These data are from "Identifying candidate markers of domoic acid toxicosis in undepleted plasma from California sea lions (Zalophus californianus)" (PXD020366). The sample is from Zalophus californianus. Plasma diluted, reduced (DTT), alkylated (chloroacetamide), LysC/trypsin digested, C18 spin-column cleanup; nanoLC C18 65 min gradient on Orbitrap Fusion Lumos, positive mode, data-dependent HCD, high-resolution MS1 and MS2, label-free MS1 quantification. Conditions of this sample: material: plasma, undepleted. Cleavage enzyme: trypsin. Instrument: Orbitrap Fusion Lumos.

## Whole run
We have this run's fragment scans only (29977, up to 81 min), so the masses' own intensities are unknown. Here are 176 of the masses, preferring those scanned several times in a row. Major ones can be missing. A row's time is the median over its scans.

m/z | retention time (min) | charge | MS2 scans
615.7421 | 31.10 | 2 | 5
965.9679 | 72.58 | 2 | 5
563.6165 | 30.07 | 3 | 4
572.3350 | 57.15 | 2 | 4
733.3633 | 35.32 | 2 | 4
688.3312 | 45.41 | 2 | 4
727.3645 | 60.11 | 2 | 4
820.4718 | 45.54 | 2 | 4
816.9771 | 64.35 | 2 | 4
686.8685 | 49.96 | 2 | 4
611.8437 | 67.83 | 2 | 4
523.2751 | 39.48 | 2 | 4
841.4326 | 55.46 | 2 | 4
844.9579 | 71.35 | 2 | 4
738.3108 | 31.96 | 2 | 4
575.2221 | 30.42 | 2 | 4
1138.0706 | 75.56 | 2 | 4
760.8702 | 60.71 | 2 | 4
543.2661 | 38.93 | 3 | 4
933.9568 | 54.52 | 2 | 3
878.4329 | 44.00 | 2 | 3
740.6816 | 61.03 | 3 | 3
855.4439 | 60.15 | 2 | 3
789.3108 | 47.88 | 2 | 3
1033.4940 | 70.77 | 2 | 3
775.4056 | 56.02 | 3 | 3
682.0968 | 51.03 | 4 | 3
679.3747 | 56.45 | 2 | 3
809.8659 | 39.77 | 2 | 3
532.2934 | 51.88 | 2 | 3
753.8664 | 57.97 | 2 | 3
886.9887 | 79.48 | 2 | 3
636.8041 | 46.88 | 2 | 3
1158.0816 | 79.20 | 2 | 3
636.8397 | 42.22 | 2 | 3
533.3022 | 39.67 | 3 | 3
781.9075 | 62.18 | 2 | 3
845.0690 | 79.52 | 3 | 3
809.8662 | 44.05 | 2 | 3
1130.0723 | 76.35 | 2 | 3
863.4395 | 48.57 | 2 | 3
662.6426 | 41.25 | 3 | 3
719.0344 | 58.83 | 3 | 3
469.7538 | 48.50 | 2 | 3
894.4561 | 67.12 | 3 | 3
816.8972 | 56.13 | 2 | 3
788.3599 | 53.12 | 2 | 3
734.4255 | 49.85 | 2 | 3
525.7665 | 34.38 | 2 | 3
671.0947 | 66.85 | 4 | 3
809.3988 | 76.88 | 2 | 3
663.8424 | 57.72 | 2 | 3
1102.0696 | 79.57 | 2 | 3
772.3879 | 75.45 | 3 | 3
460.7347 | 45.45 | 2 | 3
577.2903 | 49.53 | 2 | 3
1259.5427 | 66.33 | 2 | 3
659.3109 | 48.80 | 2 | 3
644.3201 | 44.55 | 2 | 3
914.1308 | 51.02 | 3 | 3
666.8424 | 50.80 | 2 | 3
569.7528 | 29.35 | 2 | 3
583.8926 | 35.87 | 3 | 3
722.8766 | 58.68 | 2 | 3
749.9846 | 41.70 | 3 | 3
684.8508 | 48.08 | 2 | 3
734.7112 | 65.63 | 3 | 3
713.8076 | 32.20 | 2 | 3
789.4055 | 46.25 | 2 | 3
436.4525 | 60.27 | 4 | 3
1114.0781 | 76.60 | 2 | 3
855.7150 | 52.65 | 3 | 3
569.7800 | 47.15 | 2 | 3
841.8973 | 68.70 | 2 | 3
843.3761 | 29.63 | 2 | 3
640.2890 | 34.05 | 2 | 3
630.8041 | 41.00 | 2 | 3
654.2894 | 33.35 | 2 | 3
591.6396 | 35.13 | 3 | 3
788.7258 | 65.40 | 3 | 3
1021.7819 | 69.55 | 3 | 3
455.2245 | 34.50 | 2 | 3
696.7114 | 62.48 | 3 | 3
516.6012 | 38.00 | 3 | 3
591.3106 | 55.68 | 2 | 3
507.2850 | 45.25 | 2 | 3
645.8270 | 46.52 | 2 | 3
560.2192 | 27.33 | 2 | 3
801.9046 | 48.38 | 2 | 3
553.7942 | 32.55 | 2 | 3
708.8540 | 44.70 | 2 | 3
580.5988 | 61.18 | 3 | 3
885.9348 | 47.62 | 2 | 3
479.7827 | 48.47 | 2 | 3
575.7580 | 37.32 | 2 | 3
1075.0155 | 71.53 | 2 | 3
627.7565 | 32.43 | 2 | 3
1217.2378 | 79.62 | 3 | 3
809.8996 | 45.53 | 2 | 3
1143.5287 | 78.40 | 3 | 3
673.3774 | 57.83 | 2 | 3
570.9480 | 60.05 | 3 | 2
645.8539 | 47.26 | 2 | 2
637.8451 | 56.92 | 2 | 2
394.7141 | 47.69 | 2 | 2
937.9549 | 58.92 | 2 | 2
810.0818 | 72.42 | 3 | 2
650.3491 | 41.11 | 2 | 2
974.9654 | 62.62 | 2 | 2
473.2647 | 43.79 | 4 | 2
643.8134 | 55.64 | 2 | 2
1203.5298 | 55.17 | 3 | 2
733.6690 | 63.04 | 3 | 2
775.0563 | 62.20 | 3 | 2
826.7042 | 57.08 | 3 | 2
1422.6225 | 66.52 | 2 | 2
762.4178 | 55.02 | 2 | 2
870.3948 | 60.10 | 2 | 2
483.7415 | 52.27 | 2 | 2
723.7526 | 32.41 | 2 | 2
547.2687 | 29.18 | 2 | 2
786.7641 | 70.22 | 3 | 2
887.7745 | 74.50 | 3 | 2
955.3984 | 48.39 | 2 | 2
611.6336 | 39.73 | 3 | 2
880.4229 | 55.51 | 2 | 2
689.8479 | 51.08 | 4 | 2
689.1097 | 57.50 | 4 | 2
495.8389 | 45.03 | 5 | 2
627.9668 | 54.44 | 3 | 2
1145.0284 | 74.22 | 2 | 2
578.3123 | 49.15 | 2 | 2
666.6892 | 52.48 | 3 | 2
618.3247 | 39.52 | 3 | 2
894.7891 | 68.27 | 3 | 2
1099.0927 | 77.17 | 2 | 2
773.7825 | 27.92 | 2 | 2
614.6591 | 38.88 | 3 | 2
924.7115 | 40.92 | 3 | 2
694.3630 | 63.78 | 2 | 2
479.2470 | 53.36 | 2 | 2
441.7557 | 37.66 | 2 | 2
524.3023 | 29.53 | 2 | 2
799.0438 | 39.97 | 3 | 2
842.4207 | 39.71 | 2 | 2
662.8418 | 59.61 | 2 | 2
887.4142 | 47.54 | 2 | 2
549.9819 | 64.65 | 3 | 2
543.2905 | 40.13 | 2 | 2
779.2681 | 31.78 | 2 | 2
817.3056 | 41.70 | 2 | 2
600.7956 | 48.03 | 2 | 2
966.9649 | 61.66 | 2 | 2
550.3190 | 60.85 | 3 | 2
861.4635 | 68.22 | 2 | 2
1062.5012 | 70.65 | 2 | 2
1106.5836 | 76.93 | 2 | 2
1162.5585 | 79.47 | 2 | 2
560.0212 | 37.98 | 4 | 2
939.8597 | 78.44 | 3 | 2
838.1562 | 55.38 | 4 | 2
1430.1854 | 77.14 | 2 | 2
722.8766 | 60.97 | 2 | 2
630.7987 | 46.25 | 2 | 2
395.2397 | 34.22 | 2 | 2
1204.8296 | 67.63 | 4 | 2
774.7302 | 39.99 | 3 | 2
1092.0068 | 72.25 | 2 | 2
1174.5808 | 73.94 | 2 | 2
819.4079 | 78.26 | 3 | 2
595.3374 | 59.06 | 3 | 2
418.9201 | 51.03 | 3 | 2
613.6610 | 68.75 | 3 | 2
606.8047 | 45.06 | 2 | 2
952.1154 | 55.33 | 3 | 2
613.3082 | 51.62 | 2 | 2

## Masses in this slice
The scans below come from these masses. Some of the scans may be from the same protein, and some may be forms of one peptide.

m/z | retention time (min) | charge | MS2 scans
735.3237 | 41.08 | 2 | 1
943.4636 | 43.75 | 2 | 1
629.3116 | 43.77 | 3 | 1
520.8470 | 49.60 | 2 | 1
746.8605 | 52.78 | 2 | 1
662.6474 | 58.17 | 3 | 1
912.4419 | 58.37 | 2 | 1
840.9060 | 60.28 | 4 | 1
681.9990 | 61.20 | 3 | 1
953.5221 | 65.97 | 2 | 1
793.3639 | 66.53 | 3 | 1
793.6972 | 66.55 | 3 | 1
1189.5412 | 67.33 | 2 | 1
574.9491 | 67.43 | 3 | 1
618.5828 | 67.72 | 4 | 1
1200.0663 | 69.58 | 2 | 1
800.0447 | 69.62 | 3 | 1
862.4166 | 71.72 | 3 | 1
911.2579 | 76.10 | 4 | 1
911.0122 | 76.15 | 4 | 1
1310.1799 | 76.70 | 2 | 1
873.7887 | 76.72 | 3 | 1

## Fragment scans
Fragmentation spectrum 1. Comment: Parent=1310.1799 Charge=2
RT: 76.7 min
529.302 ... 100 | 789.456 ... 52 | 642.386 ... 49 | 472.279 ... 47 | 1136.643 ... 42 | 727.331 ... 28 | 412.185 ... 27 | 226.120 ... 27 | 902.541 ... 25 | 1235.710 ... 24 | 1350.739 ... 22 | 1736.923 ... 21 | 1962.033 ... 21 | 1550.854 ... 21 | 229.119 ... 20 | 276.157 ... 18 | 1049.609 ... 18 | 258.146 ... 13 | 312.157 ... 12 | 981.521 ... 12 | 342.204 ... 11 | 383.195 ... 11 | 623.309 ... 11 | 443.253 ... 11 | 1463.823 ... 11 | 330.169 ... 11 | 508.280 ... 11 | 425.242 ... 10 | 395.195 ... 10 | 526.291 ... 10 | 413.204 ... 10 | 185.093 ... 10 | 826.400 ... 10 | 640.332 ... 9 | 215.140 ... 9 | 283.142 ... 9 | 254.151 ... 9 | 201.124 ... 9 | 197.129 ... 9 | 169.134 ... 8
Sequences that fit: {"LDLTTNPQGESLDVSFLFLGPVEK": 0.99}
Protein: Fetuin-B (FETUB, A0A6J2CI66)
Peak labels: int PV-CO (169.134), int PV (197.129), a2 (201.124), int LT (215.140), int PQ (226.120), b2 (229.119), int GPV (254.151), y2-H2O (258.146), y2 (276.157), int PQG (283.142), int DLT-H2O (312.157), int DLT (330.169), b3 (342.204), int GPVE (383.195), int PQGE (412.185), b4-H2O (425.242), b4 (443.253), y4 (472.279), b5-H2O (526.291), y5 (529.302), b6-H2O (640.332), y6 (642.386), y7 (789.456), y8 (902.541), y18^2 (981.521), y9 (1049.609), y10 (1136.643), y11 (1235.710), y12 (1350.739), y13 (1463.823), y14 (1550.854), y16 (1736.923), y18 (1962.033)

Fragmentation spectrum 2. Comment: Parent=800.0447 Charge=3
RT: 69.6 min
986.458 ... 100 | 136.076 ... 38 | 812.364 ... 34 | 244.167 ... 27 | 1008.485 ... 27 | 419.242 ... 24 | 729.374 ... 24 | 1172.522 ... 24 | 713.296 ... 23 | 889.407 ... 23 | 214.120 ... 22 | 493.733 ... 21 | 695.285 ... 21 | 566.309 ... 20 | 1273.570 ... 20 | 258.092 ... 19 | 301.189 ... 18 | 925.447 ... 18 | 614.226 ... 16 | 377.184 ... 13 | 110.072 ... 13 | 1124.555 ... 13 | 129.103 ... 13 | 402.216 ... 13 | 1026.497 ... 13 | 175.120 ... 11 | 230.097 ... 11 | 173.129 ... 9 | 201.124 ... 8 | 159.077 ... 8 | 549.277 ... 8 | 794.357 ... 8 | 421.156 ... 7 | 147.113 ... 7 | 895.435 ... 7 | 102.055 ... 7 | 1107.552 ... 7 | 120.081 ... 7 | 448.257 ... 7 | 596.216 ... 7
Sequences that fit: {"MDEHTVVLTVTGEPC[+57.0215]YFPFR": 0.99}
Protein: Coagulation factor XII (F12, A0A6J2DYT6)
Peak labels: immonium E (102.055), immonium H (110.072), immonium F (120.081), immonium Y (136.076), int TG (159.077), int TV-CO (173.129), y1 (175.120), int TV (201.124), int PC[+57.0215]-CO (230.097), int PC[+57.0215] (258.092), y3-NH3 (402.216), y3 (419.242), int PC[+57.0215]Y (421.156), y7^2 (493.733), y4 (566.309), b5-H2O (596.216), b5 (614.226), b6-H2O (695.285), b6 (713.296), y5 (729.374), b7 (812.364), y6 (889.407), b8 (925.447), y7 (986.458), b9-H2O (1008.485), b9 (1026.497), b10-H2O (1107.552), y9 (1172.522), y10 (1273.570)

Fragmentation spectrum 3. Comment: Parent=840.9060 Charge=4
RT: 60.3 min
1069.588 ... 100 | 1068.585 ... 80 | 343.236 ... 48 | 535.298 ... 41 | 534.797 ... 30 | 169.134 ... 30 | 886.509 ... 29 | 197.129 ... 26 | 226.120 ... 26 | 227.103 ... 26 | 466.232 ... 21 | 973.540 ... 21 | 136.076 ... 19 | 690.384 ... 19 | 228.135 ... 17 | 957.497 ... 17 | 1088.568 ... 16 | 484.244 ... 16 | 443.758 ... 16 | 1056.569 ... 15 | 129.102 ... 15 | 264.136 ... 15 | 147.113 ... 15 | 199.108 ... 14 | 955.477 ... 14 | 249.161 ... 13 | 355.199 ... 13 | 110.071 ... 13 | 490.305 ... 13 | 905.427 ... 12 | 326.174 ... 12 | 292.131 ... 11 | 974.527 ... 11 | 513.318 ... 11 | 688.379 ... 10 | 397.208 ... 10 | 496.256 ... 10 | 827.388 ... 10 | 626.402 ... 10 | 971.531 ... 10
Sequences that fit: {"GSVQYLPELDDEKKPEDAEEN[+0.9840]SPVEAFPVK": 0.55}
Protein: Fetuin-B (FETUB, A0A6J2CI66), if the peptide is right
Peak labels: y1-H2O (129.102), immonium Y (136.076), y1 (147.113), b3-H2O (226.120), int PVE (326.174), y3 (343.236), int KPE (355.199), int PVEA (397.208), y8^2 (443.758), y4 (490.305), y6 (690.384), y8 (886.509), y9 (973.540), y10 (1088.568)

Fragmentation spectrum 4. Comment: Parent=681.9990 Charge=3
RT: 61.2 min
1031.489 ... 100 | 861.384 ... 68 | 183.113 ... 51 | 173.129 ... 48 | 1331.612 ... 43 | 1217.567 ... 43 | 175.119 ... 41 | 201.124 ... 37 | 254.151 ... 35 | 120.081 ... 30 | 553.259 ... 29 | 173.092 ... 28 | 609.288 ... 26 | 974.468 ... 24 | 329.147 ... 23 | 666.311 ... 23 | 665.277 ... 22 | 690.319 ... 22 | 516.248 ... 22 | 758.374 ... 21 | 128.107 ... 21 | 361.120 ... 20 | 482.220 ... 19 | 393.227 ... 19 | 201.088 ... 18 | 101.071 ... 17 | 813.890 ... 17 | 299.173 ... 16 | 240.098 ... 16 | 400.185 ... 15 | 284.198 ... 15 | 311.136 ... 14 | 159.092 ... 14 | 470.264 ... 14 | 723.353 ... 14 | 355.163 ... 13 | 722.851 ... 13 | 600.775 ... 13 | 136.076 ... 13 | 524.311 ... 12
Sequences that fit: {"VTAEQALNWGLGNHAFC[+57.0215]R": 0.99}
Protein: Coagulation factor XII (F12, A0A6J2DYT6)
Peak labels: immonium Q (101.071), immonium F (120.081), immonium W (159.092), int TA (173.092), a2 (173.129), y1 (175.119), b2-H2O (183.113), int AE (201.088), b2 (201.124), b3-H2O (254.151), int ALN (299.173), int AEQ-H2O (311.136), int AEQ (329.147), int AEQA (400.185), y3 (482.220), y9^2 (516.248), y4 (553.259), y10-NH3^2 (600.775), y10^2 (609.288), y11^2 (666.311), y5 (690.319), y12^2 (722.851), y12^2 isotope (723.353), y13^2 (758.374), y14-NH3^2 (813.890), y7 (861.384), y8 (974.468), y9 (1031.489), y10 (1217.567), y11 (1331.612)

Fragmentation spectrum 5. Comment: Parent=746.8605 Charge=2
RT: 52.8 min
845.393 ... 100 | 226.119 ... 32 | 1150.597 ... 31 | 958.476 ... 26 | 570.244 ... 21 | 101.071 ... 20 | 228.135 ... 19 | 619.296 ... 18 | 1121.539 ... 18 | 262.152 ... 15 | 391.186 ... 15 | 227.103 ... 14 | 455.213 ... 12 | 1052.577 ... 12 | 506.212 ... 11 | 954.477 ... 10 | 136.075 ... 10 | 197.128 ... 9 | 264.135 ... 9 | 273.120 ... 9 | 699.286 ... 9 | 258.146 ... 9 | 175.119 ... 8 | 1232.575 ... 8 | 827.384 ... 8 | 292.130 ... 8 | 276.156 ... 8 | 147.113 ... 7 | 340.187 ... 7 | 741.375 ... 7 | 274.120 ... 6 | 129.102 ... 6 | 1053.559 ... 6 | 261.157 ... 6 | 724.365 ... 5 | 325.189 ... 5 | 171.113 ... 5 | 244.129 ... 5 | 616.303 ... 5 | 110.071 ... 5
Sequences that fit: {"GSVQYLPELDDEK": 0.99}
Protein: Fetuin-B (FETUB, A0A6J2CI66)
Peak labels: immonium Q (101.071), y1-H2O (129.102), immonium Y (136.075), y1 (147.113), b3-H2O (226.119), int PE (227.103), int VQ (228.135), b3 (244.129), y2-H2O (258.146), int QY-CO (264.135), y2 (276.156), int QY (292.130), int LPE (340.187), y3 (391.186), int PELD (455.213), y4 (506.212), int PELDD (570.244), y10-H2O^2 (616.303), y5 (619.296), int PELDDE (699.286), y7-H2O (827.384), y7 (845.393), y8 (958.476), y9 (1121.539), y10-NH3 (1232.575)

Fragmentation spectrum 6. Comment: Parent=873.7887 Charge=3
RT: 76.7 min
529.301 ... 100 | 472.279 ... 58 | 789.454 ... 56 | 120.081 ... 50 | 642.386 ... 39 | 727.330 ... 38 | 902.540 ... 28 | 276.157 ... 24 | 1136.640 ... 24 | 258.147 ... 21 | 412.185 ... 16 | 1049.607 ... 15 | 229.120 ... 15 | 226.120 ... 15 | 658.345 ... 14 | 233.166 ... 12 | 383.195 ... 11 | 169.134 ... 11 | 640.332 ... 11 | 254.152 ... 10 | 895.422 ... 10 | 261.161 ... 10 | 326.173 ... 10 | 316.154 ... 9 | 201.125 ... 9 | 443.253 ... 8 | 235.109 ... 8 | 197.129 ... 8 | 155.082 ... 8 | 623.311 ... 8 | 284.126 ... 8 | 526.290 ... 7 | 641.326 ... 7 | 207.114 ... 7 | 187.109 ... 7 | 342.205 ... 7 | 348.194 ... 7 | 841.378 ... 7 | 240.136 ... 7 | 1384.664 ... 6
Same neutral mass as scan 1, at another charge and at about the same time. Recurring here: scan 1's y2, y4, y5, y6, y7, y8, y9 and y10.
Sequences that fit: {"LDLTTNPQGESLDVSFLFLGPVEK": 0.99}
Protein: Fetuin-B (FETUB, A0A6J2CI66)
Peak labels: immonium F (120.081), int GP (155.082), int PV-CO (169.134), int VS (187.109), int PV (197.129), a2 (201.125), int SF-CO (207.114), int PQ (226.120), b2 (229.120), int FL-CO (233.166), int SF (235.109), int GPV (254.152), y2-H2O (258.147), int FL (261.161), y2 (276.157), int SLD (316.154), int PVE (326.173), b3 (342.205), int SFL (348.194), int GPVE (383.195), int PQGE (412.185), b4 (443.253), y4 (472.279), b5-H2O (526.290), y5 (529.301), b6-H2O (640.332), y6 (642.386), b6 (658.345), y7 (789.454), y8 (902.540), y9 (1049.607), y10 (1136.640), b13 (1384.664)

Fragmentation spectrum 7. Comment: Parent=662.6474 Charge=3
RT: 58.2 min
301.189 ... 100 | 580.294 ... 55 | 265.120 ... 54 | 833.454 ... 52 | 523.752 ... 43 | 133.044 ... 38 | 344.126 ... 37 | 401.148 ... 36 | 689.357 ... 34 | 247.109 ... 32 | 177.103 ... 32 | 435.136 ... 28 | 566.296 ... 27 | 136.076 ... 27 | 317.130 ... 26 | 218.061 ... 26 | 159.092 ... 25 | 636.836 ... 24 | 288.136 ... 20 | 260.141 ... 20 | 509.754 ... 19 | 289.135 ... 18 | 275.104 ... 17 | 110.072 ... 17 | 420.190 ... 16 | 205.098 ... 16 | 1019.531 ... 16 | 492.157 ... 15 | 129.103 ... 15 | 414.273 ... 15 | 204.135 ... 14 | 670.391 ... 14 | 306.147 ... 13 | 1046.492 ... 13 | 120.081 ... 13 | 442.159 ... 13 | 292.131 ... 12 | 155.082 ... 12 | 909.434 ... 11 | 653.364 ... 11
Sequences that fit: none found

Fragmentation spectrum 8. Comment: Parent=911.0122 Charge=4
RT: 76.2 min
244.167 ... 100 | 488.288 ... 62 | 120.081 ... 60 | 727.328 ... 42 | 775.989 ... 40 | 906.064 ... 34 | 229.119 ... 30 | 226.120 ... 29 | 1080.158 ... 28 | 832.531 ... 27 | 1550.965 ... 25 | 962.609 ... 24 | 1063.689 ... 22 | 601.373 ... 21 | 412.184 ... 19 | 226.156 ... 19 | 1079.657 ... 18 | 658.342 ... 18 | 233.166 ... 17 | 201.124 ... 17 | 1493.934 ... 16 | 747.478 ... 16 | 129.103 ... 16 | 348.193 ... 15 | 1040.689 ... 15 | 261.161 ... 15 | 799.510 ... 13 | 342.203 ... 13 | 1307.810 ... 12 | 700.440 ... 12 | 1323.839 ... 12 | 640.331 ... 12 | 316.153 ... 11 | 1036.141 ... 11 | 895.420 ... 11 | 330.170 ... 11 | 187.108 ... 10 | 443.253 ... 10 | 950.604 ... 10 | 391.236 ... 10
Against scan 1, this peptide measures about 1021.67 Da heavier. Shared peaks include scan 1's b2, b3 and b4. Shifted by that mass: that scan's y5 to 1550.965 (y14 here).
Sequences that fit: {"LDLTTNPQGESLDVSFLFLGPVEKKLVVLPFPK": 0.99}
Protein: Fetuin-B (FETUB, A0A6J2CI66)
Peak labels: immonium F (120.081), y1-H2O (129.103), int VS (187.108), a2 (201.124), int PQ (226.120), y2-H2O (226.156), b2 (229.119), int FL-CO (233.166), y2 (244.167), int FL (261.161), int SLD (316.153), int DLT (330.170), b3 (342.203), int SFL (348.193), y3 (391.236), int PQGE (412.184), b4 (443.253), y4 (488.288), y5 (601.373), b6-H2O (640.331), b6 (658.342), y6 (700.440), y13^2 (747.478), y14^2 (775.989), y7 (799.510), y15^2 (832.531), y16^2 (906.064), y17^2 (962.609), y18^2 (1036.141), y9 (1040.689), y19^2 (1079.657), y19^2 isotope (1080.158), y14 (1550.965)

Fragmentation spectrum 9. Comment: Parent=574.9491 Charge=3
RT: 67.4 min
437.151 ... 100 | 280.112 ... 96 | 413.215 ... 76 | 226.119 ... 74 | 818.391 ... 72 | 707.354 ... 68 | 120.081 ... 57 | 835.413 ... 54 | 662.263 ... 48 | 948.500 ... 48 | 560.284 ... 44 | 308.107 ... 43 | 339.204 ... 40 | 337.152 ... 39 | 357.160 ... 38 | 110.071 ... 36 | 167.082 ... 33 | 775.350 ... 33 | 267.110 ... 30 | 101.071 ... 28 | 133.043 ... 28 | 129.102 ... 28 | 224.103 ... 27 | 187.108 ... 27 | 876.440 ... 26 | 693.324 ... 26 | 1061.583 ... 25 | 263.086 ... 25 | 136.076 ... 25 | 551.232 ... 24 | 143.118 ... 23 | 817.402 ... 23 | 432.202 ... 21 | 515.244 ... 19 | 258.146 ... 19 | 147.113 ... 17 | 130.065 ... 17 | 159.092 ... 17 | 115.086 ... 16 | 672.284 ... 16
Sequences that fit: {"C[+57.0215]FEPQLLQFFHEK": 0.99}
Protein: Coagulation factor XII (F12, A0A6J2DYT6)
Peak labels: immonium Q (101.071), immonium H (110.071), immonium F (120.081), y1-H2O (129.102), a1 (133.043), y1 (147.113), int PQ (226.119), y2-H2O (258.146), int HE (267.110), a2 (280.112), b2 (308.107), int PQL (339.204), y3 (413.215), int FFH (432.202), b3 (437.151), y4 (560.284), b5 (662.263), y5 (707.354), b6 (775.350), y6-H2O (817.402), y6-NH3 (818.391), y6 (835.413), y7 (948.500), y8 (1061.583)

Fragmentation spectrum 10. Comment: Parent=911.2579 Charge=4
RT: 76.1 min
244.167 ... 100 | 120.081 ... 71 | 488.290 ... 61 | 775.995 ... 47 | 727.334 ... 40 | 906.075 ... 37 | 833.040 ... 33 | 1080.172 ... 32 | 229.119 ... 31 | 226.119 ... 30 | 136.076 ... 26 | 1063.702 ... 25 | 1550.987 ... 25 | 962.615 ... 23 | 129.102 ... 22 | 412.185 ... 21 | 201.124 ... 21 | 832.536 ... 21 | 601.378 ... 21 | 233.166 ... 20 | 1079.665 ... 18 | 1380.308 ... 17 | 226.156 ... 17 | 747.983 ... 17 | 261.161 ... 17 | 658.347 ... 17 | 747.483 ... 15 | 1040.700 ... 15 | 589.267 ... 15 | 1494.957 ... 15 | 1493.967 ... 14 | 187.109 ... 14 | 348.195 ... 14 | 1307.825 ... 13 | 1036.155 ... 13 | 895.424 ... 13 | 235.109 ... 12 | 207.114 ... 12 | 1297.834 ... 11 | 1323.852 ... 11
Sequences that fit: {"LDLTTNPQ[+0.9840]GESLDVSFLFLGPVEKKLVVLPFPK": 0.45, "LDLTTNPQGESLDVSFLFLGPVEKKLVVLPFPK selected as M+1": 0.30, "LDLTTN[+0.9840]PQGESLDVSFLFLGPVEKKLVVLPFPK": 0.15}
The 1 Da shift has two readings: isotope or deamidation.
Protein: Fetuin-B (FETUB, A0A6J2CI66)
Peak labels (best match): immonium F (120.081), y1-H2O (129.102), int VS (187.109), a2 (201.124), int SF-CO (207.114), y2-H2O (226.156), b2 (229.119), int FL-CO (233.166), int SF (235.109), y2 (244.167), int FL (261.161), int SFL (348.195), y4 (488.290), y5 (601.378), b6 (658.347), y13^2 (747.483), y13^2 isotope (747.983), y14^2 (775.995), y15^2 (832.536), y15^2 isotope (833.040), y16^2 (906.075), y17^2 (962.615), y18^2 (1036.155), y9 (1040.700), y19^2 (1079.665), y19^2 isotope (1080.172), y11 (1297.834), y13 (1493.967), y14 (1550.987)

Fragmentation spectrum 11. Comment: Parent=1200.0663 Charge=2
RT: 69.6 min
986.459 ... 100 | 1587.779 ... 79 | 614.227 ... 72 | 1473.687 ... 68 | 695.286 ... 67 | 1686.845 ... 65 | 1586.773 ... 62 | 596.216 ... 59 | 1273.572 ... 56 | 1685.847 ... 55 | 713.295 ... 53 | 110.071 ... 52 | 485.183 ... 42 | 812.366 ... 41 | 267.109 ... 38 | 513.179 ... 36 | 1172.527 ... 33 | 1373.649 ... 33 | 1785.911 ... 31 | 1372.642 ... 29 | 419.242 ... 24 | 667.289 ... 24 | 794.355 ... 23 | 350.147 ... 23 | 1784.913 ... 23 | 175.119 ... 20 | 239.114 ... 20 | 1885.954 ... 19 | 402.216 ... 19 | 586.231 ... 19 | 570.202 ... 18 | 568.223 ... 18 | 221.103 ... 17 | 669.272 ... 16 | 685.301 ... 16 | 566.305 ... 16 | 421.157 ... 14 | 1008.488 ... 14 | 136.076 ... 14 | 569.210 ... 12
Sequences that fit: {"MDEHTVVLTVTGEPC[+57.0215]YFPFR selected as M+1": 0.99}
Protein: Coagulation factor XII (F12, A0A6J2DYT6)
Peak labels: immonium H (110.071), immonium Y (136.076), y1 (175.119), int HT-H2O (221.103), int HT (239.114), int EH (267.109), y3-NH3 (402.216), y3 (419.242), int PC[+57.0215]Y (421.157), a4 (485.183), b4 (513.179), int PC[+57.0215]YF (568.223), a5 (586.231), b5-H2O (596.216), b5 (614.227), a6 (685.301), b6-H2O (695.286), b6 (713.295), b7-H2O (794.355), b7 (812.366), y7 (986.459), b9-H2O (1008.488), y9 (1172.527), y10 (1273.572), y11 (1372.642), y11 isotope (1373.649), y12 (1473.687), y13 (1586.773), y13 isotope (1587.779), y14 (1685.847), y14 isotope (1686.845), y15 (1784.913), y15 isotope (1785.911), y16 (1885.954)

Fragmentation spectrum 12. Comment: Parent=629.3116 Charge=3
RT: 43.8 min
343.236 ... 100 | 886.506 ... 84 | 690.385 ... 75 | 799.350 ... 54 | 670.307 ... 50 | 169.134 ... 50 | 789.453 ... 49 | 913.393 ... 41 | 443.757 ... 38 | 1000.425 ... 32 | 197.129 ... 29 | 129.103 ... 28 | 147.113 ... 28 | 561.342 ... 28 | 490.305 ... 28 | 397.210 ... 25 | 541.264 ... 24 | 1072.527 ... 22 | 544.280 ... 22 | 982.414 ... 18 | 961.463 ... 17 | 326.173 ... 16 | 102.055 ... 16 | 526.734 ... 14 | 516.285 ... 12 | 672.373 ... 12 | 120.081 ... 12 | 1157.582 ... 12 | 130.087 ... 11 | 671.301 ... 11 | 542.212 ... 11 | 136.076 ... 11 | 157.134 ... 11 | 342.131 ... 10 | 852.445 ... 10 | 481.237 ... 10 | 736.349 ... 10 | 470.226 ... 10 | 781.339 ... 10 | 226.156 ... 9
Sequences that fit: {"KPEDAEENSPVEAFPVK": 0.99}
Protein: Fetuin-B (FETUB, A0A6J2CI66)
Peak labels: immonium E (102.055), immonium F (120.081), y1-H2O (129.103), y1-NH3 (130.087), y1 (147.113), int PV-CO (169.134), int PV (197.129), b2 (226.156), int PVE (326.173), int PED (342.131), y3 (343.236), int PVEA (397.210), y8^2 (443.757), b4 (470.226), y4 (490.305), b5 (541.264), int PEDAE (542.212), int PVEAF (544.280), y5 (561.342), b6 (670.307), y6-H2O (672.373), y6 (690.385), b7-H2O (781.339), y7 (789.453), b7 (799.350), y8 (886.506), b8 (913.393), b9-H2O (982.414), b9 (1000.425)

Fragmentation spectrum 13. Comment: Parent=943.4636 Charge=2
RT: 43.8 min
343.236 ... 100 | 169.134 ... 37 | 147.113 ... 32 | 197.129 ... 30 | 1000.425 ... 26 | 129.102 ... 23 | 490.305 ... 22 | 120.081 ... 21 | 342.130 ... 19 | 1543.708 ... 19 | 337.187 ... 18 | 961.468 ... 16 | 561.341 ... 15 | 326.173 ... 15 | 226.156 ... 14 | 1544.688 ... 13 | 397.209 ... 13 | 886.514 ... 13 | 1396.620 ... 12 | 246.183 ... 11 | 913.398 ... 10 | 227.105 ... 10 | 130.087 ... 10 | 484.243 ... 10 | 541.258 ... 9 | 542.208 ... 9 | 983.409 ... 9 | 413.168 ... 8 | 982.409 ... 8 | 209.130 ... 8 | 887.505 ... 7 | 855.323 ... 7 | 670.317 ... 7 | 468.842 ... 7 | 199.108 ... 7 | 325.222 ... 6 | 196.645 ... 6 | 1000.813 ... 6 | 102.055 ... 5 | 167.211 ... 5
The same neutral mass as scan 12, in a different charge state and at about the same time. Shared peaks include that scan's b6, b8, b9, y1, y3, y4, y5 and y8.
Sequences that fit: {"KPEDAEENSPVEAFPVK": 0.99}
Protein: Fetuin-B (FETUB, A0A6J2CI66)
Peak labels: immonium E (102.055), immonium F (120.081), y1-H2O (129.102), y1-NH3 (130.087), y1 (147.113), int PV-CO (169.134), int PV (197.129), int PE-CO (199.108), b2-NH3 (209.130), b2 (226.156), int PE (227.105), y2 (246.183), y3-H2O (325.222), int PVE (326.173), b3-H2O (337.187), int PED (342.130), y3 (343.236), int PVEA (397.209), int PEDA (413.168), y4 (490.305), b5 (541.258), int PEDAE (542.208), y5 (561.341), b6 (670.317), y8 (886.514), b8 (913.398), b9-H2O (982.409), b9-NH3 (983.409), b9 (1000.425), b13 (1396.620), b14 (1543.708)

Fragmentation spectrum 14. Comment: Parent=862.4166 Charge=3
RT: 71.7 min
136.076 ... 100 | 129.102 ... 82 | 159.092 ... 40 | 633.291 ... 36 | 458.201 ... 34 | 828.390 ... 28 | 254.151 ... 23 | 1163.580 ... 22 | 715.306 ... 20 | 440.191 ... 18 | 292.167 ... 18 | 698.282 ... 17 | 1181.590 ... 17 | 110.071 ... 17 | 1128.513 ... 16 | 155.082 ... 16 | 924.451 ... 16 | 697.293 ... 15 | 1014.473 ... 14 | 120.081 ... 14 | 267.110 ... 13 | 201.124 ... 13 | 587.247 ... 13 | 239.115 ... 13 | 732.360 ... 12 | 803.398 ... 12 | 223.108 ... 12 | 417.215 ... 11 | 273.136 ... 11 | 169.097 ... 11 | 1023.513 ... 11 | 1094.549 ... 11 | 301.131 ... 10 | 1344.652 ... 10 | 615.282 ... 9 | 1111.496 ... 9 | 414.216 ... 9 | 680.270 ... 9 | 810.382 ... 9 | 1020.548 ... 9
Sequences that fit: {"YKPGVYTDVASYLNWIQEHTNS": 0.99}
Protein: Coagulation factor XII (F12, A0A6J2DYT6)
Peak labels: immonium H (110.071), immonium Y (136.076), int PG (155.082), immonium W (159.092), int HT (239.115), int PGV (254.151), int EH (267.110), int NW-CO (273.136), b2 (292.167), int NW (301.131), int LNW (414.216), int PGVY (417.215), y4-H2O (440.191), y4 (458.201), y5 (587.247), int PGVYTD (633.291), y6-H2O (697.293), y6-NH3 (698.282), y6 (715.306), y7-H2O (810.382), y7 (828.390), b8 (924.451), y8 (1014.473), b9 (1023.513), b10 (1094.549), y9-NH3 (1111.496), y9 (1128.513), b11-H2O (1163.580), b11 (1181.590), b12 (1344.652)

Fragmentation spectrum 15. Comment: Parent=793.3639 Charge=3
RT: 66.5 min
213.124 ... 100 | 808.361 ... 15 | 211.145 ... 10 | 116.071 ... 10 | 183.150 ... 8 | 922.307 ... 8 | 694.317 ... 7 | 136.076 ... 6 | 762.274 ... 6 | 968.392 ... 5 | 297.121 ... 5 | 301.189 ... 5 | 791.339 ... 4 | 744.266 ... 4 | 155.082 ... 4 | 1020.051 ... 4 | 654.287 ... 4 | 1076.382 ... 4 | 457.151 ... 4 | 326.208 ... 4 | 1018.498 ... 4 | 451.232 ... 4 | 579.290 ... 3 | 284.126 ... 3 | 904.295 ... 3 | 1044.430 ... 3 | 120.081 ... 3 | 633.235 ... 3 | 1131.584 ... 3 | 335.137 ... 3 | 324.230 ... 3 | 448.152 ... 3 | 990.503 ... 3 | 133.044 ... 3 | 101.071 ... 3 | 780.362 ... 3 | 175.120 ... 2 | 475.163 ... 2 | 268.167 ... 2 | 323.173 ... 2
Sequences that fit: {"EGQC[+57.0215]SAEC[+57.0215]PGPAQQDNPLILPP": 0.90}
Protein: Fetuin-B (FETUB, A0A6J2CI66)
Peak labels: immonium Q (101.071), y1 (116.071), immonium C(cam) (133.044), int PG (155.082), int PL-CO (183.150), int PL (211.145), y2 (213.124), b3-H2O (297.121), int PGPA (323.173), int PLI (324.230), y3 (326.208), int C[+57.0215]SAE (448.152), int PGPAQ (451.232), b4-H2O (457.151), b4 (475.163), int PGPAQQ (579.290), b6 (633.235), int PAQQDN (654.287), b7-H2O (744.266), b7 (762.274), b8-H2O (904.295), b8 (922.307), b10 (1076.382)

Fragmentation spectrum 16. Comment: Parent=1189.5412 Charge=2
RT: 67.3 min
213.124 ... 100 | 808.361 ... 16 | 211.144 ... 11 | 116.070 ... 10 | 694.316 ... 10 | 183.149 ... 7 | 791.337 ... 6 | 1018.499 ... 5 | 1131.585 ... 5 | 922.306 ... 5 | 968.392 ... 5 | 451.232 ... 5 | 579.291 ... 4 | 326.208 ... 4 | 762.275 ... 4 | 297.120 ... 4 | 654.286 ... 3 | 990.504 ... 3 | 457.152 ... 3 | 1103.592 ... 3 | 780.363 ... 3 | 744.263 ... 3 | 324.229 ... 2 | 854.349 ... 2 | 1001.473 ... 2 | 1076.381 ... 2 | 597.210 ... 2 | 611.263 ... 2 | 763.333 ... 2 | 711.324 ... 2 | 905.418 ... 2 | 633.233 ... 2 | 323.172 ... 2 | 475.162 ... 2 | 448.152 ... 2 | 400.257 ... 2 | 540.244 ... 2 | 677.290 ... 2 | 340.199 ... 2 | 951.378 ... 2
The same neutral mass as scan 15, in a different charge state. Shared peaks include that scan's b4, b6, b7, b8, b10, y1, y2 and y3.
Sequences that fit: {"EGQC[+57.0215]SAEC[+57.0215]PGPAQQDNPLILPP": 0.90}
Protein: Fetuin-B (FETUB, A0A6J2CI66)
Peak labels: y1 (116.070), int PL-CO (183.149), int PL (211.144), y2 (213.124), b3-H2O (297.120), int PGPA (323.172), int PLI (324.229), y3 (326.208), int C[+57.0215]SAE (448.152), int PGPAQ (451.232), b4-H2O (457.152), b4 (475.162), int PAQQD (540.244), int PGPAQQ (579.291), b6 (633.233), int PAQQDN (654.286), b7-H2O (744.263), b7 (762.275), b8 (922.306), b10 (1076.381)

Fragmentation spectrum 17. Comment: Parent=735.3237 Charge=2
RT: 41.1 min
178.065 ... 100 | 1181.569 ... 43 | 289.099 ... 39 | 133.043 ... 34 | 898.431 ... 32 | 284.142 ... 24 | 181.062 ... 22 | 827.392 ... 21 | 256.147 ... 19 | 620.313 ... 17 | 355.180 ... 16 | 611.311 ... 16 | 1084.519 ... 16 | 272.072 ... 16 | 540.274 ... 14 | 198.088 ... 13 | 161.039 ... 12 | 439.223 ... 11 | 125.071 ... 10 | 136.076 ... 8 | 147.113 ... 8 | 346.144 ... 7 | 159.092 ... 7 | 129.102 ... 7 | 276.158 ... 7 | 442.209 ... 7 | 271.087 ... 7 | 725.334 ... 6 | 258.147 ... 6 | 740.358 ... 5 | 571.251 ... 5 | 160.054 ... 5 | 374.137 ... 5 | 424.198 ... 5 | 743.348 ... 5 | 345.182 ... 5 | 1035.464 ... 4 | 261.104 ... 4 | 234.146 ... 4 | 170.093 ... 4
Sequences that fit: {"C[+57.0215]QPWASEATYEK": 0.99}
Protein: Coagulation factor XII (F12, A0A6J2DYT6)
Peak labels: y1-H2O (129.102), a1 (133.043), immonium Y (136.076), y1 (147.113), immonium W (159.092), int PW-CO (256.147), y2-H2O (258.147), a2 (261.104), b2-H2O (271.087), b2-NH3 (272.072), y2 (276.158), int PW (284.142), b2 (289.099), int PWA (355.180), y3 (439.223), y4 (540.274), y5 (611.311), y6 (740.358), y7 (827.392), y8 (898.431), y9 (1084.519), y10 (1181.569)

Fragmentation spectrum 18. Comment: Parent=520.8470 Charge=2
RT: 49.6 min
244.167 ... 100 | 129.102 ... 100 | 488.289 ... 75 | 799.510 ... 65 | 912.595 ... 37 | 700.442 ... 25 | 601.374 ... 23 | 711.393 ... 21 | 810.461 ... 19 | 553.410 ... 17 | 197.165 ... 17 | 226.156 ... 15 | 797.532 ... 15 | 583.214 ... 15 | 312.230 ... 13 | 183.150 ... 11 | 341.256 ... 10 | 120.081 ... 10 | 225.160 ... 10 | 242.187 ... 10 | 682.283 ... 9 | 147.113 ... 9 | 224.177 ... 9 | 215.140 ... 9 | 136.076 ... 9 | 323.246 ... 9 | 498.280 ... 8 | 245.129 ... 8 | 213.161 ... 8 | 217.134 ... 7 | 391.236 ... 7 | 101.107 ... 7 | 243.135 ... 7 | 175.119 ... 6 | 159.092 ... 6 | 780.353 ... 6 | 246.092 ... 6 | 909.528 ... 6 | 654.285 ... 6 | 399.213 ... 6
Relative to scan 8, the neutral mass is about 2600.34 Da lighter. Recurring here: scan 8's y2, y3, y4, y5, y6 and y7.
Sequences that fit: {"KLVVLPFPK": 0.99}
Protein: Fetuin-B (FETUB, A0A6J2CI66)
Peak labels: a1 (101.107), immonium F (120.081), y1-H2O (129.102), y1 (147.113), int LV (213.161), int PF-CO (217.134), b2-H2O (224.177), b2-NH3 (225.160), y2-H2O (226.156), b2 (242.187), y2 (244.167), int PF (245.129), int LVV (312.230), b3-H2O (323.246), b3 (341.256), y3 (391.236), y4 (488.289), b5 (553.410), y5 (601.374), y6 (700.442), b7 (797.532), y7 (799.510), y8 (912.595)

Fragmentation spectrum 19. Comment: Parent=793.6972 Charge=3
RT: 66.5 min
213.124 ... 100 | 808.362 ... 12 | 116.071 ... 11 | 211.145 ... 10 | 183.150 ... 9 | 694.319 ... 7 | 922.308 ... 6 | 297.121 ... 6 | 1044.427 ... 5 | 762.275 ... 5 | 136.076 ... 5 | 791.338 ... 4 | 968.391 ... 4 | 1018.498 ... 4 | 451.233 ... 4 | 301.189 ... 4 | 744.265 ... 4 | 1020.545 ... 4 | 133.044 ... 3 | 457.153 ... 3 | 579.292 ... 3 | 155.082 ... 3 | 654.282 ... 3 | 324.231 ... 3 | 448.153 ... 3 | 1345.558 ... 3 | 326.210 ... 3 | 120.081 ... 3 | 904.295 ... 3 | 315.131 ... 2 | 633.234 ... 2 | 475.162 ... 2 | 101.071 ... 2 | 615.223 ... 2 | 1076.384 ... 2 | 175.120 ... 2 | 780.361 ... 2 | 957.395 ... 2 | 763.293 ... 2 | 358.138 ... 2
Sequences that fit: {"EGQC[+57.0215]SAEC[+57.0215]PGPAQQDNPLILPP selected as M+1": 0.90}
Protein: Fetuin-B (FETUB, A0A6J2CI66)
Peak labels: immonium Q (101.071), y1 (116.071), immonium C(cam) (133.044), int PG (155.082), int PL-CO (183.150), int PL (211.145), y2 (213.124), b3-H2O (297.121), b3 (315.131), int PLI (324.231), y3 (326.210), int QDN (358.138), int C[+57.0215]SAE (448.153), int PGPAQ (451.233), b4-H2O (457.153), b4 (475.162), int PGPAQQ (579.292), b6-H2O (615.223), b6 (633.234), b7-H2O (744.265), b7 (762.275), b8-H2O (904.295), b8 (922.308), b10 (1076.384)

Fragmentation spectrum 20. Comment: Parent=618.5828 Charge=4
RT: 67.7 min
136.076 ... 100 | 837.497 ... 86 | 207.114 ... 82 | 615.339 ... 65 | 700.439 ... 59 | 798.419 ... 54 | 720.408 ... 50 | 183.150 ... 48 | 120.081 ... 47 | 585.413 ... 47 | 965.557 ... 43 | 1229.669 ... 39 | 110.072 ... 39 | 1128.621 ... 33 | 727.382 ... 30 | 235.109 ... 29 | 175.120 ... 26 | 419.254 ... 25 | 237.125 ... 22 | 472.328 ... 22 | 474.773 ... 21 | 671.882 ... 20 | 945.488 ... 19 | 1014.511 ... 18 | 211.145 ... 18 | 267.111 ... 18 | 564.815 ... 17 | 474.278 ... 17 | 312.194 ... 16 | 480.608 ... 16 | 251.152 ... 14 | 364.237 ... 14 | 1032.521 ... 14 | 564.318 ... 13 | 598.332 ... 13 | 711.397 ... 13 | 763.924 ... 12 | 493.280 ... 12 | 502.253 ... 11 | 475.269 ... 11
Sequences that fit: {"AYLLHEAFSPITYQHDLALLR": 0.99}
Protein: Coagulation factor XII (F12, A0A6J2DYT6)
Peak labels: immonium H (110.072), immonium F (120.081), immonium Y (136.076), y1 (175.120), int PI-CO (183.150), a2 (207.114), int PI (211.145), b2 (235.109), int LH (251.152), int HE (267.111), int PIT (312.194), int LLH (364.237), y7^2 (419.254), y4 (472.328), y8-H2O^2 (474.278), y8-NH3^2 (474.773), y12^3 (480.608), int LLHE (493.280), y9^2 (564.815), y5 (585.413), y10^2 (615.339), y11^2 (671.882), y6 (700.439), y12-H2O^2 (711.397), y12^2 (720.408), b6 (727.382), y13^2 (763.924), b7 (798.419), y7 (837.497), b8 (945.488), y8 (965.557), b9-H2O (1014.511), b9 (1032.521), y9 (1128.621), y10 (1229.669)

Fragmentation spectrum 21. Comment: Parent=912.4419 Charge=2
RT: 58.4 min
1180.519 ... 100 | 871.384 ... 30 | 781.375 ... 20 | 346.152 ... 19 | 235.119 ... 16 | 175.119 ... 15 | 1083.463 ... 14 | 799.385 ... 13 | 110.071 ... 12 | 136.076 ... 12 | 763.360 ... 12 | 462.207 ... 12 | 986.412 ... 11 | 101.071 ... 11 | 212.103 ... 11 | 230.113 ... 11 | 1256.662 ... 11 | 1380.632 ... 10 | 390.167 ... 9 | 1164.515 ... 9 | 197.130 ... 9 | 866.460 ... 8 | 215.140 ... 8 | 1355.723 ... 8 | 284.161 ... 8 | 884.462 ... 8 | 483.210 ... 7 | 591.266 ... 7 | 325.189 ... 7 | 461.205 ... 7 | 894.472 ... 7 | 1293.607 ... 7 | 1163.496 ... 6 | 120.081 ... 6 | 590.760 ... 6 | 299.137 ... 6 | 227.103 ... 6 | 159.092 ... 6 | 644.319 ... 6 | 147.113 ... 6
Sequences that fit: {"LTQTSLPPDMYEC[+57.0215]LR": 0.90}
Protein: Lumican (LUM, A0A6J2D0H6)
Peak labels: immonium Q (101.071), immonium Y (136.076), y1 (175.119), b2-H2O (197.130), int TQ-H2O (212.103), b2 (215.140), int TQ (230.113), b3-H2O (325.189), y9^2 (590.760), y9^2 isotope (591.266), y6 (871.384), y7 (986.412), y8 (1083.463), y9-NH3 (1163.496), y9 (1180.519), y10 (1293.607), y11 (1380.632)

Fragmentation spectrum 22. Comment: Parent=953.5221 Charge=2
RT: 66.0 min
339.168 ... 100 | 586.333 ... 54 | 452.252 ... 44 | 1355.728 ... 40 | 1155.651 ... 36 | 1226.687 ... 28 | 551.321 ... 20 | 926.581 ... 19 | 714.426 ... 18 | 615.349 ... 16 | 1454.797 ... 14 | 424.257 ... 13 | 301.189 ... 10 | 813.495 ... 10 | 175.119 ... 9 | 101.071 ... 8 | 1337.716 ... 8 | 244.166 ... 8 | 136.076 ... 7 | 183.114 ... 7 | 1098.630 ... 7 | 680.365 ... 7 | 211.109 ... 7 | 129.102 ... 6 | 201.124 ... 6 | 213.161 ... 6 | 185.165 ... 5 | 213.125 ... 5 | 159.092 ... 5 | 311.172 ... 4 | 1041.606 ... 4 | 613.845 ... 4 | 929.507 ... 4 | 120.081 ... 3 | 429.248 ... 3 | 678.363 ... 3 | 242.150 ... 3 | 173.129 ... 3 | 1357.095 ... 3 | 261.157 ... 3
Sequences that fit: no peptide assigned

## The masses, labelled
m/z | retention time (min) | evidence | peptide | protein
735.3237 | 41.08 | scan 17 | C[+57.0215]QPWASEATYEK | F12
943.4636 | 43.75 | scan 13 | KPEDAEENSPVEAFPVK | FETUB
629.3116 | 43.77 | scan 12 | KPEDAEENSPVEAFPVK | FETUB
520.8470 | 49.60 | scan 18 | KLVVLPFPK | FETUB
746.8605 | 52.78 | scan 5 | GSVQYLPELDDEK | FETUB
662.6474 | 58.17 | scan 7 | unassigned | -
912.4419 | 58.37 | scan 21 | LTQTSLPPDMYEC[+57.0215]LR | LUM
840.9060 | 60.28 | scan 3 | GSVQYLPELDDEKKPEDAEEN[+0.9840]SPVEAFPVK (uncertain) | FETUB, if the peptide is right
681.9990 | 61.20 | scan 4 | VTAEQALNWGLGNHAFC[+57.0215]R | F12
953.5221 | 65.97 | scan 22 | unassigned | -
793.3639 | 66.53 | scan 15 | EGQC[+57.0215]SAEC[+57.0215]PGPAQQDNPLILPP | FETUB
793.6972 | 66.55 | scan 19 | EGQC[+57.0215]SAEC[+57.0215]PGPAQQDNPLILPP selected as M+1 | FETUB
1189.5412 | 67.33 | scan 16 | EGQC[+57.0215]SAEC[+57.0215]PGPAQQDNPLILPP | FETUB
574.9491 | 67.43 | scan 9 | C[+57.0215]FEPQLLQFFHEK | F12
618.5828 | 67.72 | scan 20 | AYLLHEAFSPITYQHDLALLR | F12
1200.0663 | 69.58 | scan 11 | MDEHTVVLTVTGEPC[+57.0215]YFPFR selected as M+1 | F12
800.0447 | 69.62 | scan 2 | MDEHTVVLTVTGEPC[+57.0215]YFPFR | F12
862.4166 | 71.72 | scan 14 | YKPGVYTDVASYLNWIQEHTNS | F12
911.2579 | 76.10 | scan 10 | LDLTTNPQ[+0.9840]GESLDVSFLFLGPVEKKLVVLPFPK (uncertain) | FETUB
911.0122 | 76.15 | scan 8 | LDLTTNPQGESLDVSFLFLGPVEKKLVVLPFPK | FETUB
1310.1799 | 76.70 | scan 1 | LDLTTNPQGESLDVSFLFLGPVEK | FETUB
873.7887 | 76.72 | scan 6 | LDLTTNPQGESLDVSFLFLGPVEK | FETUB

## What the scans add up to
- Scans 1, 5, 6, 8, 10, 12, 13, 15, 16, 18 and 19: 6 peptides of Fetuin-B (FETUB, A0A6J2CI66). These scans cover residues 300-384 of its 384 residues. Scan 3 may belong here too.
- Scans 2, 4, 9, 11, 14, 17 and 20: 6 peptides of Coagulation factor XII (F12, A0A6J2DYT6). These scans cover residues 33-52, 135-147, 238-267, 427-447 and 577-598 of its 598 residues.